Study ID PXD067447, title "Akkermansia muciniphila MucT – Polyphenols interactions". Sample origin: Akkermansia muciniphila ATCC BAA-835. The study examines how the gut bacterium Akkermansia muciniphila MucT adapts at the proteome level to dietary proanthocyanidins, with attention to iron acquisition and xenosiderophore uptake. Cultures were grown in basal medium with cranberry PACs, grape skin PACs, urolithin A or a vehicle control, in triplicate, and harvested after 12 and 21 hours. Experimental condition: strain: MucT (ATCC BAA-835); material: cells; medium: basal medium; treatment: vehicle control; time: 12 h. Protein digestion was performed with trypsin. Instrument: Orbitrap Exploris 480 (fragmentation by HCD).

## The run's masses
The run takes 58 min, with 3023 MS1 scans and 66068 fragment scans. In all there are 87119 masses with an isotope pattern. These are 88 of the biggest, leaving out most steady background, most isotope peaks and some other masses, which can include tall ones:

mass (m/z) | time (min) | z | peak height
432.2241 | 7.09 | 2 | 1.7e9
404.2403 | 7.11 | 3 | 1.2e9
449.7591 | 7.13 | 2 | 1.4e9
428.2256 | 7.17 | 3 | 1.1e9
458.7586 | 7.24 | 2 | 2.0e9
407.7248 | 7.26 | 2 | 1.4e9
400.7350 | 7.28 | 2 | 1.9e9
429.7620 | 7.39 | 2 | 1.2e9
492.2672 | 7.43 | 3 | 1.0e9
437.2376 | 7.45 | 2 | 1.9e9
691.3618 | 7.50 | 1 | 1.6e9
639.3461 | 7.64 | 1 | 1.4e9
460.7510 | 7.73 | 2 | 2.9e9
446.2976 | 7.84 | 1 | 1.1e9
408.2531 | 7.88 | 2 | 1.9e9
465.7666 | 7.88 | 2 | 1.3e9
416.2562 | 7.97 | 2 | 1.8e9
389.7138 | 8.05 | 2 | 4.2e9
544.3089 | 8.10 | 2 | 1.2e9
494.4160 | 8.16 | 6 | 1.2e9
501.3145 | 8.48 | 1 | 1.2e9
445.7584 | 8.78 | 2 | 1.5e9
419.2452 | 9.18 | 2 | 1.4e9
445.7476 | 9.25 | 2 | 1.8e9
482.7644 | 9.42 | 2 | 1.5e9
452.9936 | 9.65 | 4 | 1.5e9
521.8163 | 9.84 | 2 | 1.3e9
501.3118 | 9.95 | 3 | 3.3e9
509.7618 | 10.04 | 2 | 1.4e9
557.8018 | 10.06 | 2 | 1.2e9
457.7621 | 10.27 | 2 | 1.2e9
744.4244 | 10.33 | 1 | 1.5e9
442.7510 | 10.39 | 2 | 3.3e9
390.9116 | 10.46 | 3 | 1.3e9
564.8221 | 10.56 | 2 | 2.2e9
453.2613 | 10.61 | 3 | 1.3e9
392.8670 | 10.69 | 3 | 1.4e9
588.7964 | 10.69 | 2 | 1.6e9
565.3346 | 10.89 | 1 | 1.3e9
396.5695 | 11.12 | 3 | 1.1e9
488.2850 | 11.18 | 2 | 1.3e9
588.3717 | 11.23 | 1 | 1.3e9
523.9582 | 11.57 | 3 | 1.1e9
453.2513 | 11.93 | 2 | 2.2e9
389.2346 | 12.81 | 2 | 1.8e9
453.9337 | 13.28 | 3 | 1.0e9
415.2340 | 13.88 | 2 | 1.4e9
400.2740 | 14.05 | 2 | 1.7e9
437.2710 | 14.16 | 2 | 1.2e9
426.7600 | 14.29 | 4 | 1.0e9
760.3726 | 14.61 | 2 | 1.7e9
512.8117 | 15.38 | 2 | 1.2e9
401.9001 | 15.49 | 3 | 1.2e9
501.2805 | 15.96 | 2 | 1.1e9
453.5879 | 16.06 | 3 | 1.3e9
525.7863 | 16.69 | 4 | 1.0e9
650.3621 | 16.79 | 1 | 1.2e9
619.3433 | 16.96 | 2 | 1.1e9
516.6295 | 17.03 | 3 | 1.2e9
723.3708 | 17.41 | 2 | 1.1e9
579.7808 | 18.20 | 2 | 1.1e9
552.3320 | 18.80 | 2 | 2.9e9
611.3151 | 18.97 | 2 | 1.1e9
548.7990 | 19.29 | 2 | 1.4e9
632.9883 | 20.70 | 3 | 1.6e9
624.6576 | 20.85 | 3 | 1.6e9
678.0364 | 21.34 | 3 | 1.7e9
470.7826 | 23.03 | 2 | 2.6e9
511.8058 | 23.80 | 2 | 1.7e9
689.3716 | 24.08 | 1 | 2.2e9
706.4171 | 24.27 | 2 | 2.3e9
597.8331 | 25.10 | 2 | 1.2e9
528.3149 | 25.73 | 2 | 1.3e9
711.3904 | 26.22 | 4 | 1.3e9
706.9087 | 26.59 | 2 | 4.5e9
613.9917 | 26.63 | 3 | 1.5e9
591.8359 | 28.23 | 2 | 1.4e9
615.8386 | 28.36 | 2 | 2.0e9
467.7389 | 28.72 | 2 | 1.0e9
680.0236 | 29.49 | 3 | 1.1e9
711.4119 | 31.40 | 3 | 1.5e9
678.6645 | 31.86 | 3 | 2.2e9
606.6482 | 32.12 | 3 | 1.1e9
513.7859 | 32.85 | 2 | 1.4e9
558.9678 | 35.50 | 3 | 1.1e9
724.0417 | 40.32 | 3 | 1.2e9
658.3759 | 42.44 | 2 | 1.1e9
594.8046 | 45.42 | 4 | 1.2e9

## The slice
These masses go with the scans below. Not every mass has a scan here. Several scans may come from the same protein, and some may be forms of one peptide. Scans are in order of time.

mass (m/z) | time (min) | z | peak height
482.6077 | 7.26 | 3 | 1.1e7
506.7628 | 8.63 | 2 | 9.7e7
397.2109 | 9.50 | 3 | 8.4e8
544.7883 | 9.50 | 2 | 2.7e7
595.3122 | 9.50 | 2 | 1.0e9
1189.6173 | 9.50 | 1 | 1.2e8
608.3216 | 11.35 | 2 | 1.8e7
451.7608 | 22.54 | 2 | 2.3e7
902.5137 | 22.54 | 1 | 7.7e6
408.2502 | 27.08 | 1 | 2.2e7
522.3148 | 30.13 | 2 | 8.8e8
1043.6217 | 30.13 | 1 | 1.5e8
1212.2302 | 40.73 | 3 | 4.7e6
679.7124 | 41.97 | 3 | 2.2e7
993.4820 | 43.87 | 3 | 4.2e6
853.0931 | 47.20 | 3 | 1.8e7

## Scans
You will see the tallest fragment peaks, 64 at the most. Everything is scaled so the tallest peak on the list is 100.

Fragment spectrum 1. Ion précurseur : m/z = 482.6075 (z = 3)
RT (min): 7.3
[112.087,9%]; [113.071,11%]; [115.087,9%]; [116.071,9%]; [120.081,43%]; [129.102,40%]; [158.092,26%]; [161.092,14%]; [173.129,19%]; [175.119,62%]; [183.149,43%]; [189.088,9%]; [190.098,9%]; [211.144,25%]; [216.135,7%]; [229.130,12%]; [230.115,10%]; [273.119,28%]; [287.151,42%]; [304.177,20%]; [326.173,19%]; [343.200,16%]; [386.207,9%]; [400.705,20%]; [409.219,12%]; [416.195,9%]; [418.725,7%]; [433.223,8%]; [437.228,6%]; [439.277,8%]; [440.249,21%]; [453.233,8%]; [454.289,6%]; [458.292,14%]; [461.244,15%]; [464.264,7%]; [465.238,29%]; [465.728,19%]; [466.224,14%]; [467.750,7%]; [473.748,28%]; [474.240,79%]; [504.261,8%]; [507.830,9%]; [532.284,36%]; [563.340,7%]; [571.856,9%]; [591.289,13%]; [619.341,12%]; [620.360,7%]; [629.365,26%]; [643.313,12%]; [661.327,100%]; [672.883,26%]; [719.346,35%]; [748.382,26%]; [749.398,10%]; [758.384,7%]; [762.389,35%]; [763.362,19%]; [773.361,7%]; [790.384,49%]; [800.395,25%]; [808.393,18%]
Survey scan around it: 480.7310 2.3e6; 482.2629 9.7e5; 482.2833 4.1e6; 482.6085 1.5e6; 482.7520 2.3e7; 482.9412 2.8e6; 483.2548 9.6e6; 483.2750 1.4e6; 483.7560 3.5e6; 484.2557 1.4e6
Annotation: 112.087 imm(R-NH3); 129.102 y1-H2O; 161.092 a2; 189.088 b2; 458.292 y8++; 507.830 y9++; 563.340 y10-NH3++; 571.856 y10++; 620.360 y11-H2O++; 629.365 y11++; 672.883 y12++
Rank 1: TSDQVLADRGKKK
Match probability: 90%
From: Small ribosomal subunit protein uS5 (rpsE, A0A2N8I790)
Probable second peptide in the scan: FREASQAR, 2+, precursor 482.75. Ions: 175.119 y1; 304.177 b2; 433.223 b3; 504.261 b4; 532.284 y5; 591.289 b5; 661.327 y6; 719.346 b6; 790.384 b7

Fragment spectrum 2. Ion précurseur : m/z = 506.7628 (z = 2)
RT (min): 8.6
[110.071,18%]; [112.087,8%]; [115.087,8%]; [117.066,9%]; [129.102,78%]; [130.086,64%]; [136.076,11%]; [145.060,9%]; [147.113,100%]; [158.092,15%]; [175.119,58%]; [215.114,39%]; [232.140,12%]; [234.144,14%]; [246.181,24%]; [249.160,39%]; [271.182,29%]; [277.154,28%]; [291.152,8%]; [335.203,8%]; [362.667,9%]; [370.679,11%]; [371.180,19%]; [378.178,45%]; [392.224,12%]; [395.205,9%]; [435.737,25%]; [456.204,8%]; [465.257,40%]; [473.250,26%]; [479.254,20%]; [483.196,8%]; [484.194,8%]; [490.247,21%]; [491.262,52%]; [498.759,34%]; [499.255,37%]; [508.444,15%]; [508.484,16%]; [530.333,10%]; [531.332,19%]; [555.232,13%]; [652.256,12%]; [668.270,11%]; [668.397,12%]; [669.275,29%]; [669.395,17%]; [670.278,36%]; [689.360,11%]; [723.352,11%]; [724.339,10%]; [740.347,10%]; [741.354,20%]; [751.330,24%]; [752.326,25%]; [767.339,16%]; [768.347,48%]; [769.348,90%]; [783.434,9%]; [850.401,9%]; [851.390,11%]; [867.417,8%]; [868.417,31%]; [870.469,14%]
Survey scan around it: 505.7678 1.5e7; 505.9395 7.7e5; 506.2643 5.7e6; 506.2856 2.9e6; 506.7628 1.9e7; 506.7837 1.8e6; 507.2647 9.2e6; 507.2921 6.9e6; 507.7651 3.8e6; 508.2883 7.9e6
Annotation: 110.071 imm(H); 117.066 a2; 129.102 y1-H2O; 130.086 y1-NH3; 145.060 b2; 147.113 y1; 246.181 y2; 483.196 b5; 530.333 y5; 668.270 b7; 767.339 b8
Rank 1: GSSNHANVVK
Match probability: 98%
From: Small ribosomal subunit protein uS5 (rpsE, A0A2N8I790)

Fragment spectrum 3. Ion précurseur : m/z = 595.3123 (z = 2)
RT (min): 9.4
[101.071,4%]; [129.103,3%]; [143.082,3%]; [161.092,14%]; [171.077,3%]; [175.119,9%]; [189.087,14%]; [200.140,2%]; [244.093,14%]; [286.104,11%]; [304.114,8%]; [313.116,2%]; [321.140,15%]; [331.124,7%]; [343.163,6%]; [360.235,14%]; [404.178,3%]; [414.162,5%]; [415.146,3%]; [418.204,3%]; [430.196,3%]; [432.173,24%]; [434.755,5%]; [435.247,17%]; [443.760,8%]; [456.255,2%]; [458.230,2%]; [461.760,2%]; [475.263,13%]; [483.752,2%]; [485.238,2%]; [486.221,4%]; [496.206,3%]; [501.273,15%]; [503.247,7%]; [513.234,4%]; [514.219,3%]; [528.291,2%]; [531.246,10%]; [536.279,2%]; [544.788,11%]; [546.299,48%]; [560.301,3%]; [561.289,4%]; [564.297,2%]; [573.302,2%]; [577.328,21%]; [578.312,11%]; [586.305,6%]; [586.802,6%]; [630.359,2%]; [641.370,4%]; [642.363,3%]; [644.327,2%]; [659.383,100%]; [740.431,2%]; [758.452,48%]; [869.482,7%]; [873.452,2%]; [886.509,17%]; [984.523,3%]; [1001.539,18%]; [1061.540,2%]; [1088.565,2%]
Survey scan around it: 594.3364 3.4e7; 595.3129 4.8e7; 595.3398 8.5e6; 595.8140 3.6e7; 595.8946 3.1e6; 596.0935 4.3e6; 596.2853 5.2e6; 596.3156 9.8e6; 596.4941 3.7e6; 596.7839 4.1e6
Compared with scan 1, this peptide measures about 256.19 Da lighter. Recurring here: scan 1's b2. Moved by the same mass, divided by the ion's charge: that scan's y10++ to 443.760 (y8++ here), y11++ to 501.273 (y9++ here), y12++ to 544.788 (y10++ here).
Annotation: 101.071 imm(Q); 129.103 y1-H2O; 161.092 a2; 171.077 b2-H2O; 189.087 b2; 244.093 internal DQ; 286.104 b3-H2O; 304.114 b3; 313.116 internal SDQ-H2O; 331.124 internal SDQ; 343.163 internal DQV; 360.235 y3; 404.178 a4; 414.162 b4-H2O; 415.146 b4-NH3; 430.196 internal SDQV; 432.173 b4; 434.755 y8-H2O++; 435.247 y8-NH3++; 443.760 y8++; 456.255 internal LADR; 475.263 y4; 485.238 b9-NH3++; 501.273 y9++; 503.247 a5; 513.234 b5-H2O; 514.219 b5-NH3; 528.291 y5-H2O; 531.246 b5; 536.279 y10-NH3++; 544.788 y10++; 546.299 y5; 586.305 precursor-H2O++; 586.802 precursor-NH3++; 641.370 y6-H2O; 642.363 y6-NH3; 644.327 b6; 659.383 y6; 758.452 y7; 869.482 y8-NH3; 886.509 y8; 1001.539 y9; 1088.565 y10
Rank 1: TSDQVLADRGK
Match probability: 99%
From: Small ribosomal subunit protein uS5 (rpsE, A0A2N8I790)

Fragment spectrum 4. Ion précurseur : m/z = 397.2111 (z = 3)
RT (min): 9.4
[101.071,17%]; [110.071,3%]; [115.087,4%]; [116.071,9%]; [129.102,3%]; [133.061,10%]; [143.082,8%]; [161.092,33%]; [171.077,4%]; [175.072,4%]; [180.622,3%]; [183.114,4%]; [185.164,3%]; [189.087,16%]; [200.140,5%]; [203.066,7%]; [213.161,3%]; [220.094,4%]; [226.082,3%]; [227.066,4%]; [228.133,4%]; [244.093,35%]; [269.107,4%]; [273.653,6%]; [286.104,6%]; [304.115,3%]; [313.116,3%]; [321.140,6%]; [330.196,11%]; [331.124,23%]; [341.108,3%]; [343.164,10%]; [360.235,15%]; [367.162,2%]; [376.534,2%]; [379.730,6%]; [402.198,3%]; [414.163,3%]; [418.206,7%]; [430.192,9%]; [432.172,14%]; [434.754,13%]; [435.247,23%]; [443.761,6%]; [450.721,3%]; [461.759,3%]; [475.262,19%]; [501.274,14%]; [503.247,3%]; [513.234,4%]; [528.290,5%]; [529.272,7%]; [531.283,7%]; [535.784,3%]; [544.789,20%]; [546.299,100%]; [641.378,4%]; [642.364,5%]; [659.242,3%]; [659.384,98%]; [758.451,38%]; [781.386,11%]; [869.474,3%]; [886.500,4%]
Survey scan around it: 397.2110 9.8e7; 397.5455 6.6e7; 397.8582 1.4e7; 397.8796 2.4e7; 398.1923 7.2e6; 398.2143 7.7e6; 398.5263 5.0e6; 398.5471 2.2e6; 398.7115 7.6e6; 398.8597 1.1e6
Same neutral mass as scan 3, in a different charge state and at about the same time. Shared peaks include that scan's y4, y5, y6, y7, y8, y8++, y9++ and y10++.
Annotation: 101.071 imm(Q); 129.102 y1-H2O; 161.092 a2; 171.077 b2-H2O; 175.072 internal SD-CO; 180.622 y3++; 185.164 internal VL-CO; 189.087 b2; 200.140 internal QV-CO; 203.066 internal SD; 213.161 internal VL; 228.133 internal QV; 244.093 internal DQ; 273.653 y5++; 286.104 b3-H2O; 304.115 b3; 313.116 internal SDQ-H2O; 330.196 y6++; 331.124 internal SDQ; 343.164 internal DQV; 360.235 y3; 379.730 y7++; 414.163 b4-H2O; 430.192 internal SDQV; 432.172 b4; 434.754 y8-H2O++; 435.247 y8-NH3++; 443.761 y8++; 475.262 y4; 501.274 y9++; 513.234 b5-H2O; 528.290 y5-H2O; 529.272 y5-NH3; 535.784 y10-H2O++; 544.789 y10++; 546.299 y5; 641.378 y6-H2O; 642.364 y6-NH3; 659.384 y6; 758.451 y7; 869.474 y8-NH3; 886.500 y8
Rank 1: TSDQVLADRGK
Match probability: 99%
From: Small ribosomal subunit protein uS5 (rpsE, A0A2N8I790)

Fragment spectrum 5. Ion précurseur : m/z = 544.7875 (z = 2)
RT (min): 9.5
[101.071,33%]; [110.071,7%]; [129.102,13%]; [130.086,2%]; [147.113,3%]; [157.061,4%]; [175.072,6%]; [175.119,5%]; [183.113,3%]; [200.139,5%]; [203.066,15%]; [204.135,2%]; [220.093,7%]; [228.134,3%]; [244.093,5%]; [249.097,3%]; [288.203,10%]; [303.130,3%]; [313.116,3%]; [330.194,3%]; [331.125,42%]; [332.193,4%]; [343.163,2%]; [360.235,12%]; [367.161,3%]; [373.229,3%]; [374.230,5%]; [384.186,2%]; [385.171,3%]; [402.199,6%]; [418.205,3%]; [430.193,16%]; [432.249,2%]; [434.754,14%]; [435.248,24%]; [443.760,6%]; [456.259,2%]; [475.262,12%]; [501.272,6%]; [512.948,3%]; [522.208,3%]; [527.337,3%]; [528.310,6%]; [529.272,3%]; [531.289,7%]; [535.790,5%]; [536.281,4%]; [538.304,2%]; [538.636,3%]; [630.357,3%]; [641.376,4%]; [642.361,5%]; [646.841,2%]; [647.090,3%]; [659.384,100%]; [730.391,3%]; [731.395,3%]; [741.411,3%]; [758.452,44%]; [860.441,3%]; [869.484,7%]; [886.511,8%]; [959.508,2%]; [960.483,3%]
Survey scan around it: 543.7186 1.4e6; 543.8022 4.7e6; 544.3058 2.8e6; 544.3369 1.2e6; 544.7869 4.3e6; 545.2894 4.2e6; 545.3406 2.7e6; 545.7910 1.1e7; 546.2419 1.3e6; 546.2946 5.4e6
Relative to scan 3, the neutral mass is about 101.05 Da lighter. The two peak together, so the shorter may have broken off the longer in the ion source. The peaks in common include scan 3's y3, y4, y6, y7, y8, y8++ and y9++. Shifted by that mass: that scan's b3 to 203.066 (b2 here), b4 to 331.125 (b3 here), b5 to 430.193 (b4 here).
Annotation: 101.071 imm(Q); 129.102 y1-H2O; 130.086 y1-NH3; 147.113 y1; 175.072 a2; 200.139 internal QV-CO; 203.066 b2; 204.135 y2; 228.134 internal QV; 244.093 internal DQ; 303.130 a3; 313.116 b3-H2O; 330.194 y6++; 331.125 b3; 343.163 internal DQV; 360.235 y3; 402.199 a4; 430.193 b4; 434.754 y8-H2O++; 435.248 y8-NH3++; 443.760 y8++; 456.259 internal LADR; 475.262 y4; 501.272 y9++; 529.272 y5-NH3; 536.281 precursor-NH3++; 641.376 y6-H2O; 642.361 y6-NH3; 659.384 y6; 758.452 y7; 869.484 y8-NH3; 886.511 y8
Rank 1: SDQVLADRGK
Match probability: 99%
From: Small ribosomal subunit protein uS5 (rpsE, A0A2N8I790)

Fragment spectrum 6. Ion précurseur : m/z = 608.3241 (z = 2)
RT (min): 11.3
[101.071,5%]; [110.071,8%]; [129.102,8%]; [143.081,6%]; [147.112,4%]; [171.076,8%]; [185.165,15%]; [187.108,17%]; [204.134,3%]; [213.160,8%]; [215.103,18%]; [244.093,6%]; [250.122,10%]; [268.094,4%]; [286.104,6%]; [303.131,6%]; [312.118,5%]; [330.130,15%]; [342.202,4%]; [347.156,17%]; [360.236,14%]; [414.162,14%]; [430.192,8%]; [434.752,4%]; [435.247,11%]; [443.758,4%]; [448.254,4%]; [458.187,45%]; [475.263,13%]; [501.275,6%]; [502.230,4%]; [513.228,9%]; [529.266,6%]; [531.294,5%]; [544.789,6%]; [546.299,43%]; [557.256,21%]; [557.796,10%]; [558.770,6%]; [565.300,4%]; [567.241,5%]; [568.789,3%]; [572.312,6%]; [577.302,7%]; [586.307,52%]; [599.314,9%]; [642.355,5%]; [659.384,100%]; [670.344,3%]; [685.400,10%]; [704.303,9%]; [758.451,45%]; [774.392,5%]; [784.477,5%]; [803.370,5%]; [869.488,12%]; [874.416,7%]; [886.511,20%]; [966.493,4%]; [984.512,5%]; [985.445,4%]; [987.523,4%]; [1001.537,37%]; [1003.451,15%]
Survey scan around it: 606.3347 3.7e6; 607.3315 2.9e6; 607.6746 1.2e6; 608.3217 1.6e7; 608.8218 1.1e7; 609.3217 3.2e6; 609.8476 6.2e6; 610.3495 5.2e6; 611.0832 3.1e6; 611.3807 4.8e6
Against scan 4, this peptide measures about 26.02 Da heavier. Recurring here: that scan's y4, y5, y6, y7, y8, y8++, y9++ and y10++. Shifted by that mass: that scan's b2 to 215.103, b3 to 330.130, b4 to 458.187.
Annotation: 101.071 imm(Q); 129.102 y1-H2O; 147.112 y1; 185.165 internal VL-CO; 187.108 a2; 204.134 y2; 213.160 internal VL; 215.103 b2; 244.093 internal DQ; 312.118 b3-H2O; 330.130 b3; 360.236 y3; 430.192 a4; 434.752 y8-H2O++; 435.247 y8-NH3++; 443.758 y8++; 458.187 b4; 475.263 y4; 501.275 y9++; 544.789 y10++; 546.299 y5; 557.256 b5; 599.314 precursor-H2O++; 642.355 y6-NH3; 659.384 y6; 670.344 b6; 758.451 y7; 869.488 y8-NH3; 886.511 y8; 984.512 y9-NH3; 1001.537 y9
Rank 1: (+26)-TSDQVLADRGK
Match probability: 85%
From: Small ribosomal subunit protein uS5 (rpsE, A0A2N8I790)

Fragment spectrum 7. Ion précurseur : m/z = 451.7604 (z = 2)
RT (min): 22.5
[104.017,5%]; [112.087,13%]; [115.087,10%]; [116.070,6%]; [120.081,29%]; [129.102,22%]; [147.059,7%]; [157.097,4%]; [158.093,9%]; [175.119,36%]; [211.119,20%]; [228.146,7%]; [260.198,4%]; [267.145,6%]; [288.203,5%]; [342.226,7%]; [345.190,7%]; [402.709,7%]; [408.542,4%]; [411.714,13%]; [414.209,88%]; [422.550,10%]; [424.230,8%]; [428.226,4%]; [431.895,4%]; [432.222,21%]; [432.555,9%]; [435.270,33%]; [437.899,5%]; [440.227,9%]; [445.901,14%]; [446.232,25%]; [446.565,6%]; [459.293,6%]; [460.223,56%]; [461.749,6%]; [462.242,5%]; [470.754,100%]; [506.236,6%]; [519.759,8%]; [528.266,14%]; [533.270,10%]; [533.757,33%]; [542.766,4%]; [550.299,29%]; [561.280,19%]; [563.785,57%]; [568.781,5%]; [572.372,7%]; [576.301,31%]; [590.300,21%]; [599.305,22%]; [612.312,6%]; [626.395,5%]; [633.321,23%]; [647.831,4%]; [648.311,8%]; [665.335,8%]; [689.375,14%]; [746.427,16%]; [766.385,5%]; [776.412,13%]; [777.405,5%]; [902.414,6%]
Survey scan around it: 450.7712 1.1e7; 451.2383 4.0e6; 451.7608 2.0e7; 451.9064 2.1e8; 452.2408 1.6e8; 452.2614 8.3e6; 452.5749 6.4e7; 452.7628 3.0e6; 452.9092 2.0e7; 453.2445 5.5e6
Annotation: 112.087 imm(R-NH3); 120.081 imm(F); 129.102 a2; 157.097 b2; 158.093 y1-NH3; 175.119 y1; 288.203 y2; 435.270 y3
Rank 1: VGDPVFLR
Match probability: 90%
From: L,D-transpeptidase catalytic domain (AMLFYP55_02438, A0A6N2T375)
Probable second peptide in the scan: ARADFSRDFLR, 3+, precursor 451.91. Ions: 228.146 b2; 414.209 b4; 550.299 y4; 561.280 b5; 648.311 b6

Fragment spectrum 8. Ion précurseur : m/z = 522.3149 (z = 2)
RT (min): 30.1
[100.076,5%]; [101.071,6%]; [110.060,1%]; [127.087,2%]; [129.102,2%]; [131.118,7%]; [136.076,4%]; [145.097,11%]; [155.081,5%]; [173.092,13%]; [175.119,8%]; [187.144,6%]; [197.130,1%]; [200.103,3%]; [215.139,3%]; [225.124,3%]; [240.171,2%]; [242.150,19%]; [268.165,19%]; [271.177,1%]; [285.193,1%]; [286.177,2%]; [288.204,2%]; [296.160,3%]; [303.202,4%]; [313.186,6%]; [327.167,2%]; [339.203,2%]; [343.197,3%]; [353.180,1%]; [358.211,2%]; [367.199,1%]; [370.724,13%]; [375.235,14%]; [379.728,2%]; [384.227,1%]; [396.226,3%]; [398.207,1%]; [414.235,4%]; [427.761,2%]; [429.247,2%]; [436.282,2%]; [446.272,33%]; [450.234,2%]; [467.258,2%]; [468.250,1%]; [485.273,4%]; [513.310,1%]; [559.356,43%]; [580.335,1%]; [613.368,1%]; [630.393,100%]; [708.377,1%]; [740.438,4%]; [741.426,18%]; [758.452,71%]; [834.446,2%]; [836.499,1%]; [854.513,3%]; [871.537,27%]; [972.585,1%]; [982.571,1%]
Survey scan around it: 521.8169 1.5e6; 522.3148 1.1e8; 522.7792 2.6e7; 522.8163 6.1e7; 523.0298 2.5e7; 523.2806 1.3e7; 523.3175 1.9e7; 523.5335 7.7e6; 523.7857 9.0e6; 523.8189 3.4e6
Annotation: 101.071 imm(Q); 145.097 a2; 155.081 b2-H2O; 173.092 b2; 175.119 y1; 187.144 internal TL-CO; 197.130 internal TL-H2O; 200.103 internal QA; 215.139 internal TL; 242.150 internal LQ; 268.165 b3-H2O; 271.177 y2-NH3; 286.177 b3; 288.204 y2; 313.186 internal LQA; 343.197 internal TLQ; 358.211 y3-NH3; 370.724 y7-H2O++; 375.235 y3; 379.728 y7++; 384.227 internal QALA; 396.226 b4-H2O; 414.235 b4; 427.761 y8-NH3++; 429.247 y4-NH3; 446.272 y4; 467.258 b5-H2O; 468.250 b5-NH3; 485.273 b5; 513.310 precursor-H2O++; 559.356 y5; 613.368 y6-NH3; 630.393 y6; 740.438 y7-H2O; 741.426 y7-NH3; 758.452 y7; 854.513 y8-NH3; 871.537 y8; 972.585 y9
Rank 1: ATLQALASLR
Match probability: 99%
From: Small ribosomal subunit protein uS5 (rpsE, A0A2N8I790)

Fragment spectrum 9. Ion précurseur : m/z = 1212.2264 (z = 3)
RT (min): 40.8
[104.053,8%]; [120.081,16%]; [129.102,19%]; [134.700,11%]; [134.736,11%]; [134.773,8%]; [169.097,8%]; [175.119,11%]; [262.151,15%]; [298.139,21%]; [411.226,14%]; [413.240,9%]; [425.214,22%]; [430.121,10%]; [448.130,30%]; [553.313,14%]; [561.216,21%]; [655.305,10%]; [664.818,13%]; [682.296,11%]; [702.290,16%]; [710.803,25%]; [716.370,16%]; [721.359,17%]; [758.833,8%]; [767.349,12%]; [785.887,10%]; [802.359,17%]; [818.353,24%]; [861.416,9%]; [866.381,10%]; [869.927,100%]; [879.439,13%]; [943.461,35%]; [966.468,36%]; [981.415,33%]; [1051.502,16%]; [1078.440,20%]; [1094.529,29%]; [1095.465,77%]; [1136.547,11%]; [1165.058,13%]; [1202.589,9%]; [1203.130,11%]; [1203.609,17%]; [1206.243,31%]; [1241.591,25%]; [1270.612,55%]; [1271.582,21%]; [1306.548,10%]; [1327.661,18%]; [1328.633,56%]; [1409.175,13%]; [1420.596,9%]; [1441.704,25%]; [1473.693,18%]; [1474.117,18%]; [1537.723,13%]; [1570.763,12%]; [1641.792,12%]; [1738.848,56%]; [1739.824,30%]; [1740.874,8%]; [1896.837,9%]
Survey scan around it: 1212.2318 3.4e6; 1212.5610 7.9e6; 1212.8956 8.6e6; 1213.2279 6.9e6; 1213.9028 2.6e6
Annotation: no assignments
Rank 1: unknown

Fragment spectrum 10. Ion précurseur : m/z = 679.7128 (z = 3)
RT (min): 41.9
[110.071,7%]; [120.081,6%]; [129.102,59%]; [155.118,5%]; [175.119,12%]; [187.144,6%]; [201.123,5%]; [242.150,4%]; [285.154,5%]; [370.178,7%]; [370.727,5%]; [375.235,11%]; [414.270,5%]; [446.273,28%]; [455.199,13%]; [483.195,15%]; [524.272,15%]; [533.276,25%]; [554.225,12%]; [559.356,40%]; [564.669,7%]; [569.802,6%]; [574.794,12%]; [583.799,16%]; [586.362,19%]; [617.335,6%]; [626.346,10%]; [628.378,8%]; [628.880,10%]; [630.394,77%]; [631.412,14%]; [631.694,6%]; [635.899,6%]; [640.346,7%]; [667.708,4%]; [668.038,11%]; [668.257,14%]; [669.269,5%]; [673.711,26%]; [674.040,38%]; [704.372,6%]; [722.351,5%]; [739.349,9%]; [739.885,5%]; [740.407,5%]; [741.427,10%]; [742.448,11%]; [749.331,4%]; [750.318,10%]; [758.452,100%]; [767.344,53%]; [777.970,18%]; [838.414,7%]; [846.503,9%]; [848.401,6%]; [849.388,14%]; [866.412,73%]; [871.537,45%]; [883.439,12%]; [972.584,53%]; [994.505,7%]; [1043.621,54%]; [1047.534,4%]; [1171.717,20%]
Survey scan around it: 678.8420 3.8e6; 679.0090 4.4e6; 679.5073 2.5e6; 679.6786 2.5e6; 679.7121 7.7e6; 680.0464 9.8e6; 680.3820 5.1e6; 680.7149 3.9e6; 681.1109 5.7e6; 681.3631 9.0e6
Relative to scan 8, this peptide measures about 993.50 Da heavier. Recurring here: that scan's y1, y3, y4, y5, y6, y7, y8 and y9.
Annotation: 110.071 imm(H); 175.119 y1; 201.123 internal SL; 242.150 internal LQ; 285.154 internal ANV; 370.727 y7-H2O++; 375.235 y3; 414.270 internal KATL; 446.273 y4; 455.199 a5; 483.195 b5; 524.272 b11-H2O++; 533.276 b11++; 559.356 y5; 574.794 b12-H2O++; 583.799 b12++; 586.362 y11++; 630.394 y6; 631.694 y18+++; 635.899 y12++; 640.346 b13++; 673.711 precursor-H2O+++; 674.040 precursor-NH3+++; 704.372 b14++; 739.349 a8; 739.885 b15++; 741.427 y7-NH3; 742.448 y14++; 749.331 b8-H2O; 750.318 b8-NH3; 758.452 y7; 767.344 b8; 777.970 y15++; 838.414 a9; 846.503 y16++; 848.401 b9-H2O; 849.388 b9-NH3; 866.412 b9; 871.537 y8; 972.584 y9; 994.505 b10; 1043.621 y10; 1047.534 b11-H2O; 1171.717 y11
Rank 1: GSSNHANVVKATLQALASLR
Match probability: 99%
From: Small ribosomal subunit protein uS5 (rpsE, A0A2N8I790)

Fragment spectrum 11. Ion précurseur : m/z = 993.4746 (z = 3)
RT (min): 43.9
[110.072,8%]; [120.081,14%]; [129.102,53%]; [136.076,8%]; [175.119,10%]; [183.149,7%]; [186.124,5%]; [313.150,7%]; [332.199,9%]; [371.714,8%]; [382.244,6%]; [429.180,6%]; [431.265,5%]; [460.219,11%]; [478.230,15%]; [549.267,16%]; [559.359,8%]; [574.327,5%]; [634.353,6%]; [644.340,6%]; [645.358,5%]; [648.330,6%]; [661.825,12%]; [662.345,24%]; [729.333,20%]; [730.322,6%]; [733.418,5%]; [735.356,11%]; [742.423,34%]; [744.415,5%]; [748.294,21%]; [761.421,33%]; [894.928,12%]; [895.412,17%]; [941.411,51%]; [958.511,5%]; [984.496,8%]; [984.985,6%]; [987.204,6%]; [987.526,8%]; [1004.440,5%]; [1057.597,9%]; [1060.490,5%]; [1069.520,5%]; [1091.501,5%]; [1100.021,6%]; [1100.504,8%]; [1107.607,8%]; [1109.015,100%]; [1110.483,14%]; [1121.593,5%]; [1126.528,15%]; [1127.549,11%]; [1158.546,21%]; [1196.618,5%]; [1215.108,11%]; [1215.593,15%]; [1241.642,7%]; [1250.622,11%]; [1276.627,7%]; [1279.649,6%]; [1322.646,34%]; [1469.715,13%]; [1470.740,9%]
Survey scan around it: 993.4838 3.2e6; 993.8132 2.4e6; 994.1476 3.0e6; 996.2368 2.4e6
Annotation: 120.081 imm(F); 136.076 imm(Y); 175.119 y1; 186.124 internal GK; 313.150 b3-H2O; 332.199 internal FAL; 382.244 internal PVGK; 429.180 internal PLCD; 431.265 internal FALV; 460.219 b4-H2O; 478.230 b4; 549.267 b5; 634.353 a6; 644.340 b6-H2O; 661.825 y12++; 662.345 b6; 729.333 y6; 735.356 y13++; 761.421 b7; 894.928 y16++; 941.411 y8; 1060.490 y19++; 1069.520 y9; 1100.021 y20-H2O++; 1100.504 y20-NH3++; 1109.015 y20++; 1126.528 y10; 1158.546 y21++; 1250.622 y23++; 1322.646 y12; 1469.715 y13
Rank 1: DSKFALVPLCDGFDFPVGKPDGNGYYR isolated at M+1
Match probability: 90%
From: Peptidase M23 (Amuc_0391, B2UNB8)

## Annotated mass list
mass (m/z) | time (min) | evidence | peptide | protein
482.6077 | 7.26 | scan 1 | TSDQVLADRGKKK | rpsE
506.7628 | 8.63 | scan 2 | GSSNHANVVK | rpsE
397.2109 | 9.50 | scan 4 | TSDQVLADRGK | rpsE
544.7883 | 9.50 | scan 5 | SDQVLADRGK | rpsE
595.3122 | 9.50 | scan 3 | TSDQVLADRGK | rpsE
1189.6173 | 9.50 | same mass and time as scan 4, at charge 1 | TSDQVLADRGK | rpsE
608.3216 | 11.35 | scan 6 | (+26)-TSDQVLADRGK | rpsE
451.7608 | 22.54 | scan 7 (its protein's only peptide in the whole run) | VGDPVFLR | L,D-transpeptidase catalytic domain (A0A6N2T375) (rests on one peptide)
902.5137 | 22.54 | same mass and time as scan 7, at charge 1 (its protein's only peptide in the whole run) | VGDPVFLR | L,D-transpeptidase catalytic domain (A0A6N2T375) (rests on one peptide)
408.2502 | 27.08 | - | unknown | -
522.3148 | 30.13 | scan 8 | ATLQALASLR | rpsE
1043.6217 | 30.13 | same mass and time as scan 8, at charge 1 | ATLQALASLR | rpsE
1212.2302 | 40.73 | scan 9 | unknown | -
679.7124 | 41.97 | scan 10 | GSSNHANVVKATLQALASLR | rpsE
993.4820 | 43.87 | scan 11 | DSKFALVPLCDGFDFPVGKPDGNGYYR isolated at M+1 | Peptidase M23 (B2UNB8)
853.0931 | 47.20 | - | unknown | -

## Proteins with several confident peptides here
- Scans 1, 2, 3, 4, 5, 6, 8 and 10: 6 peptides of Small ribosomal subunit protein uS5 (rpsE, A0A2N8I790). These scans cover residues 184-216 of its 220 residues.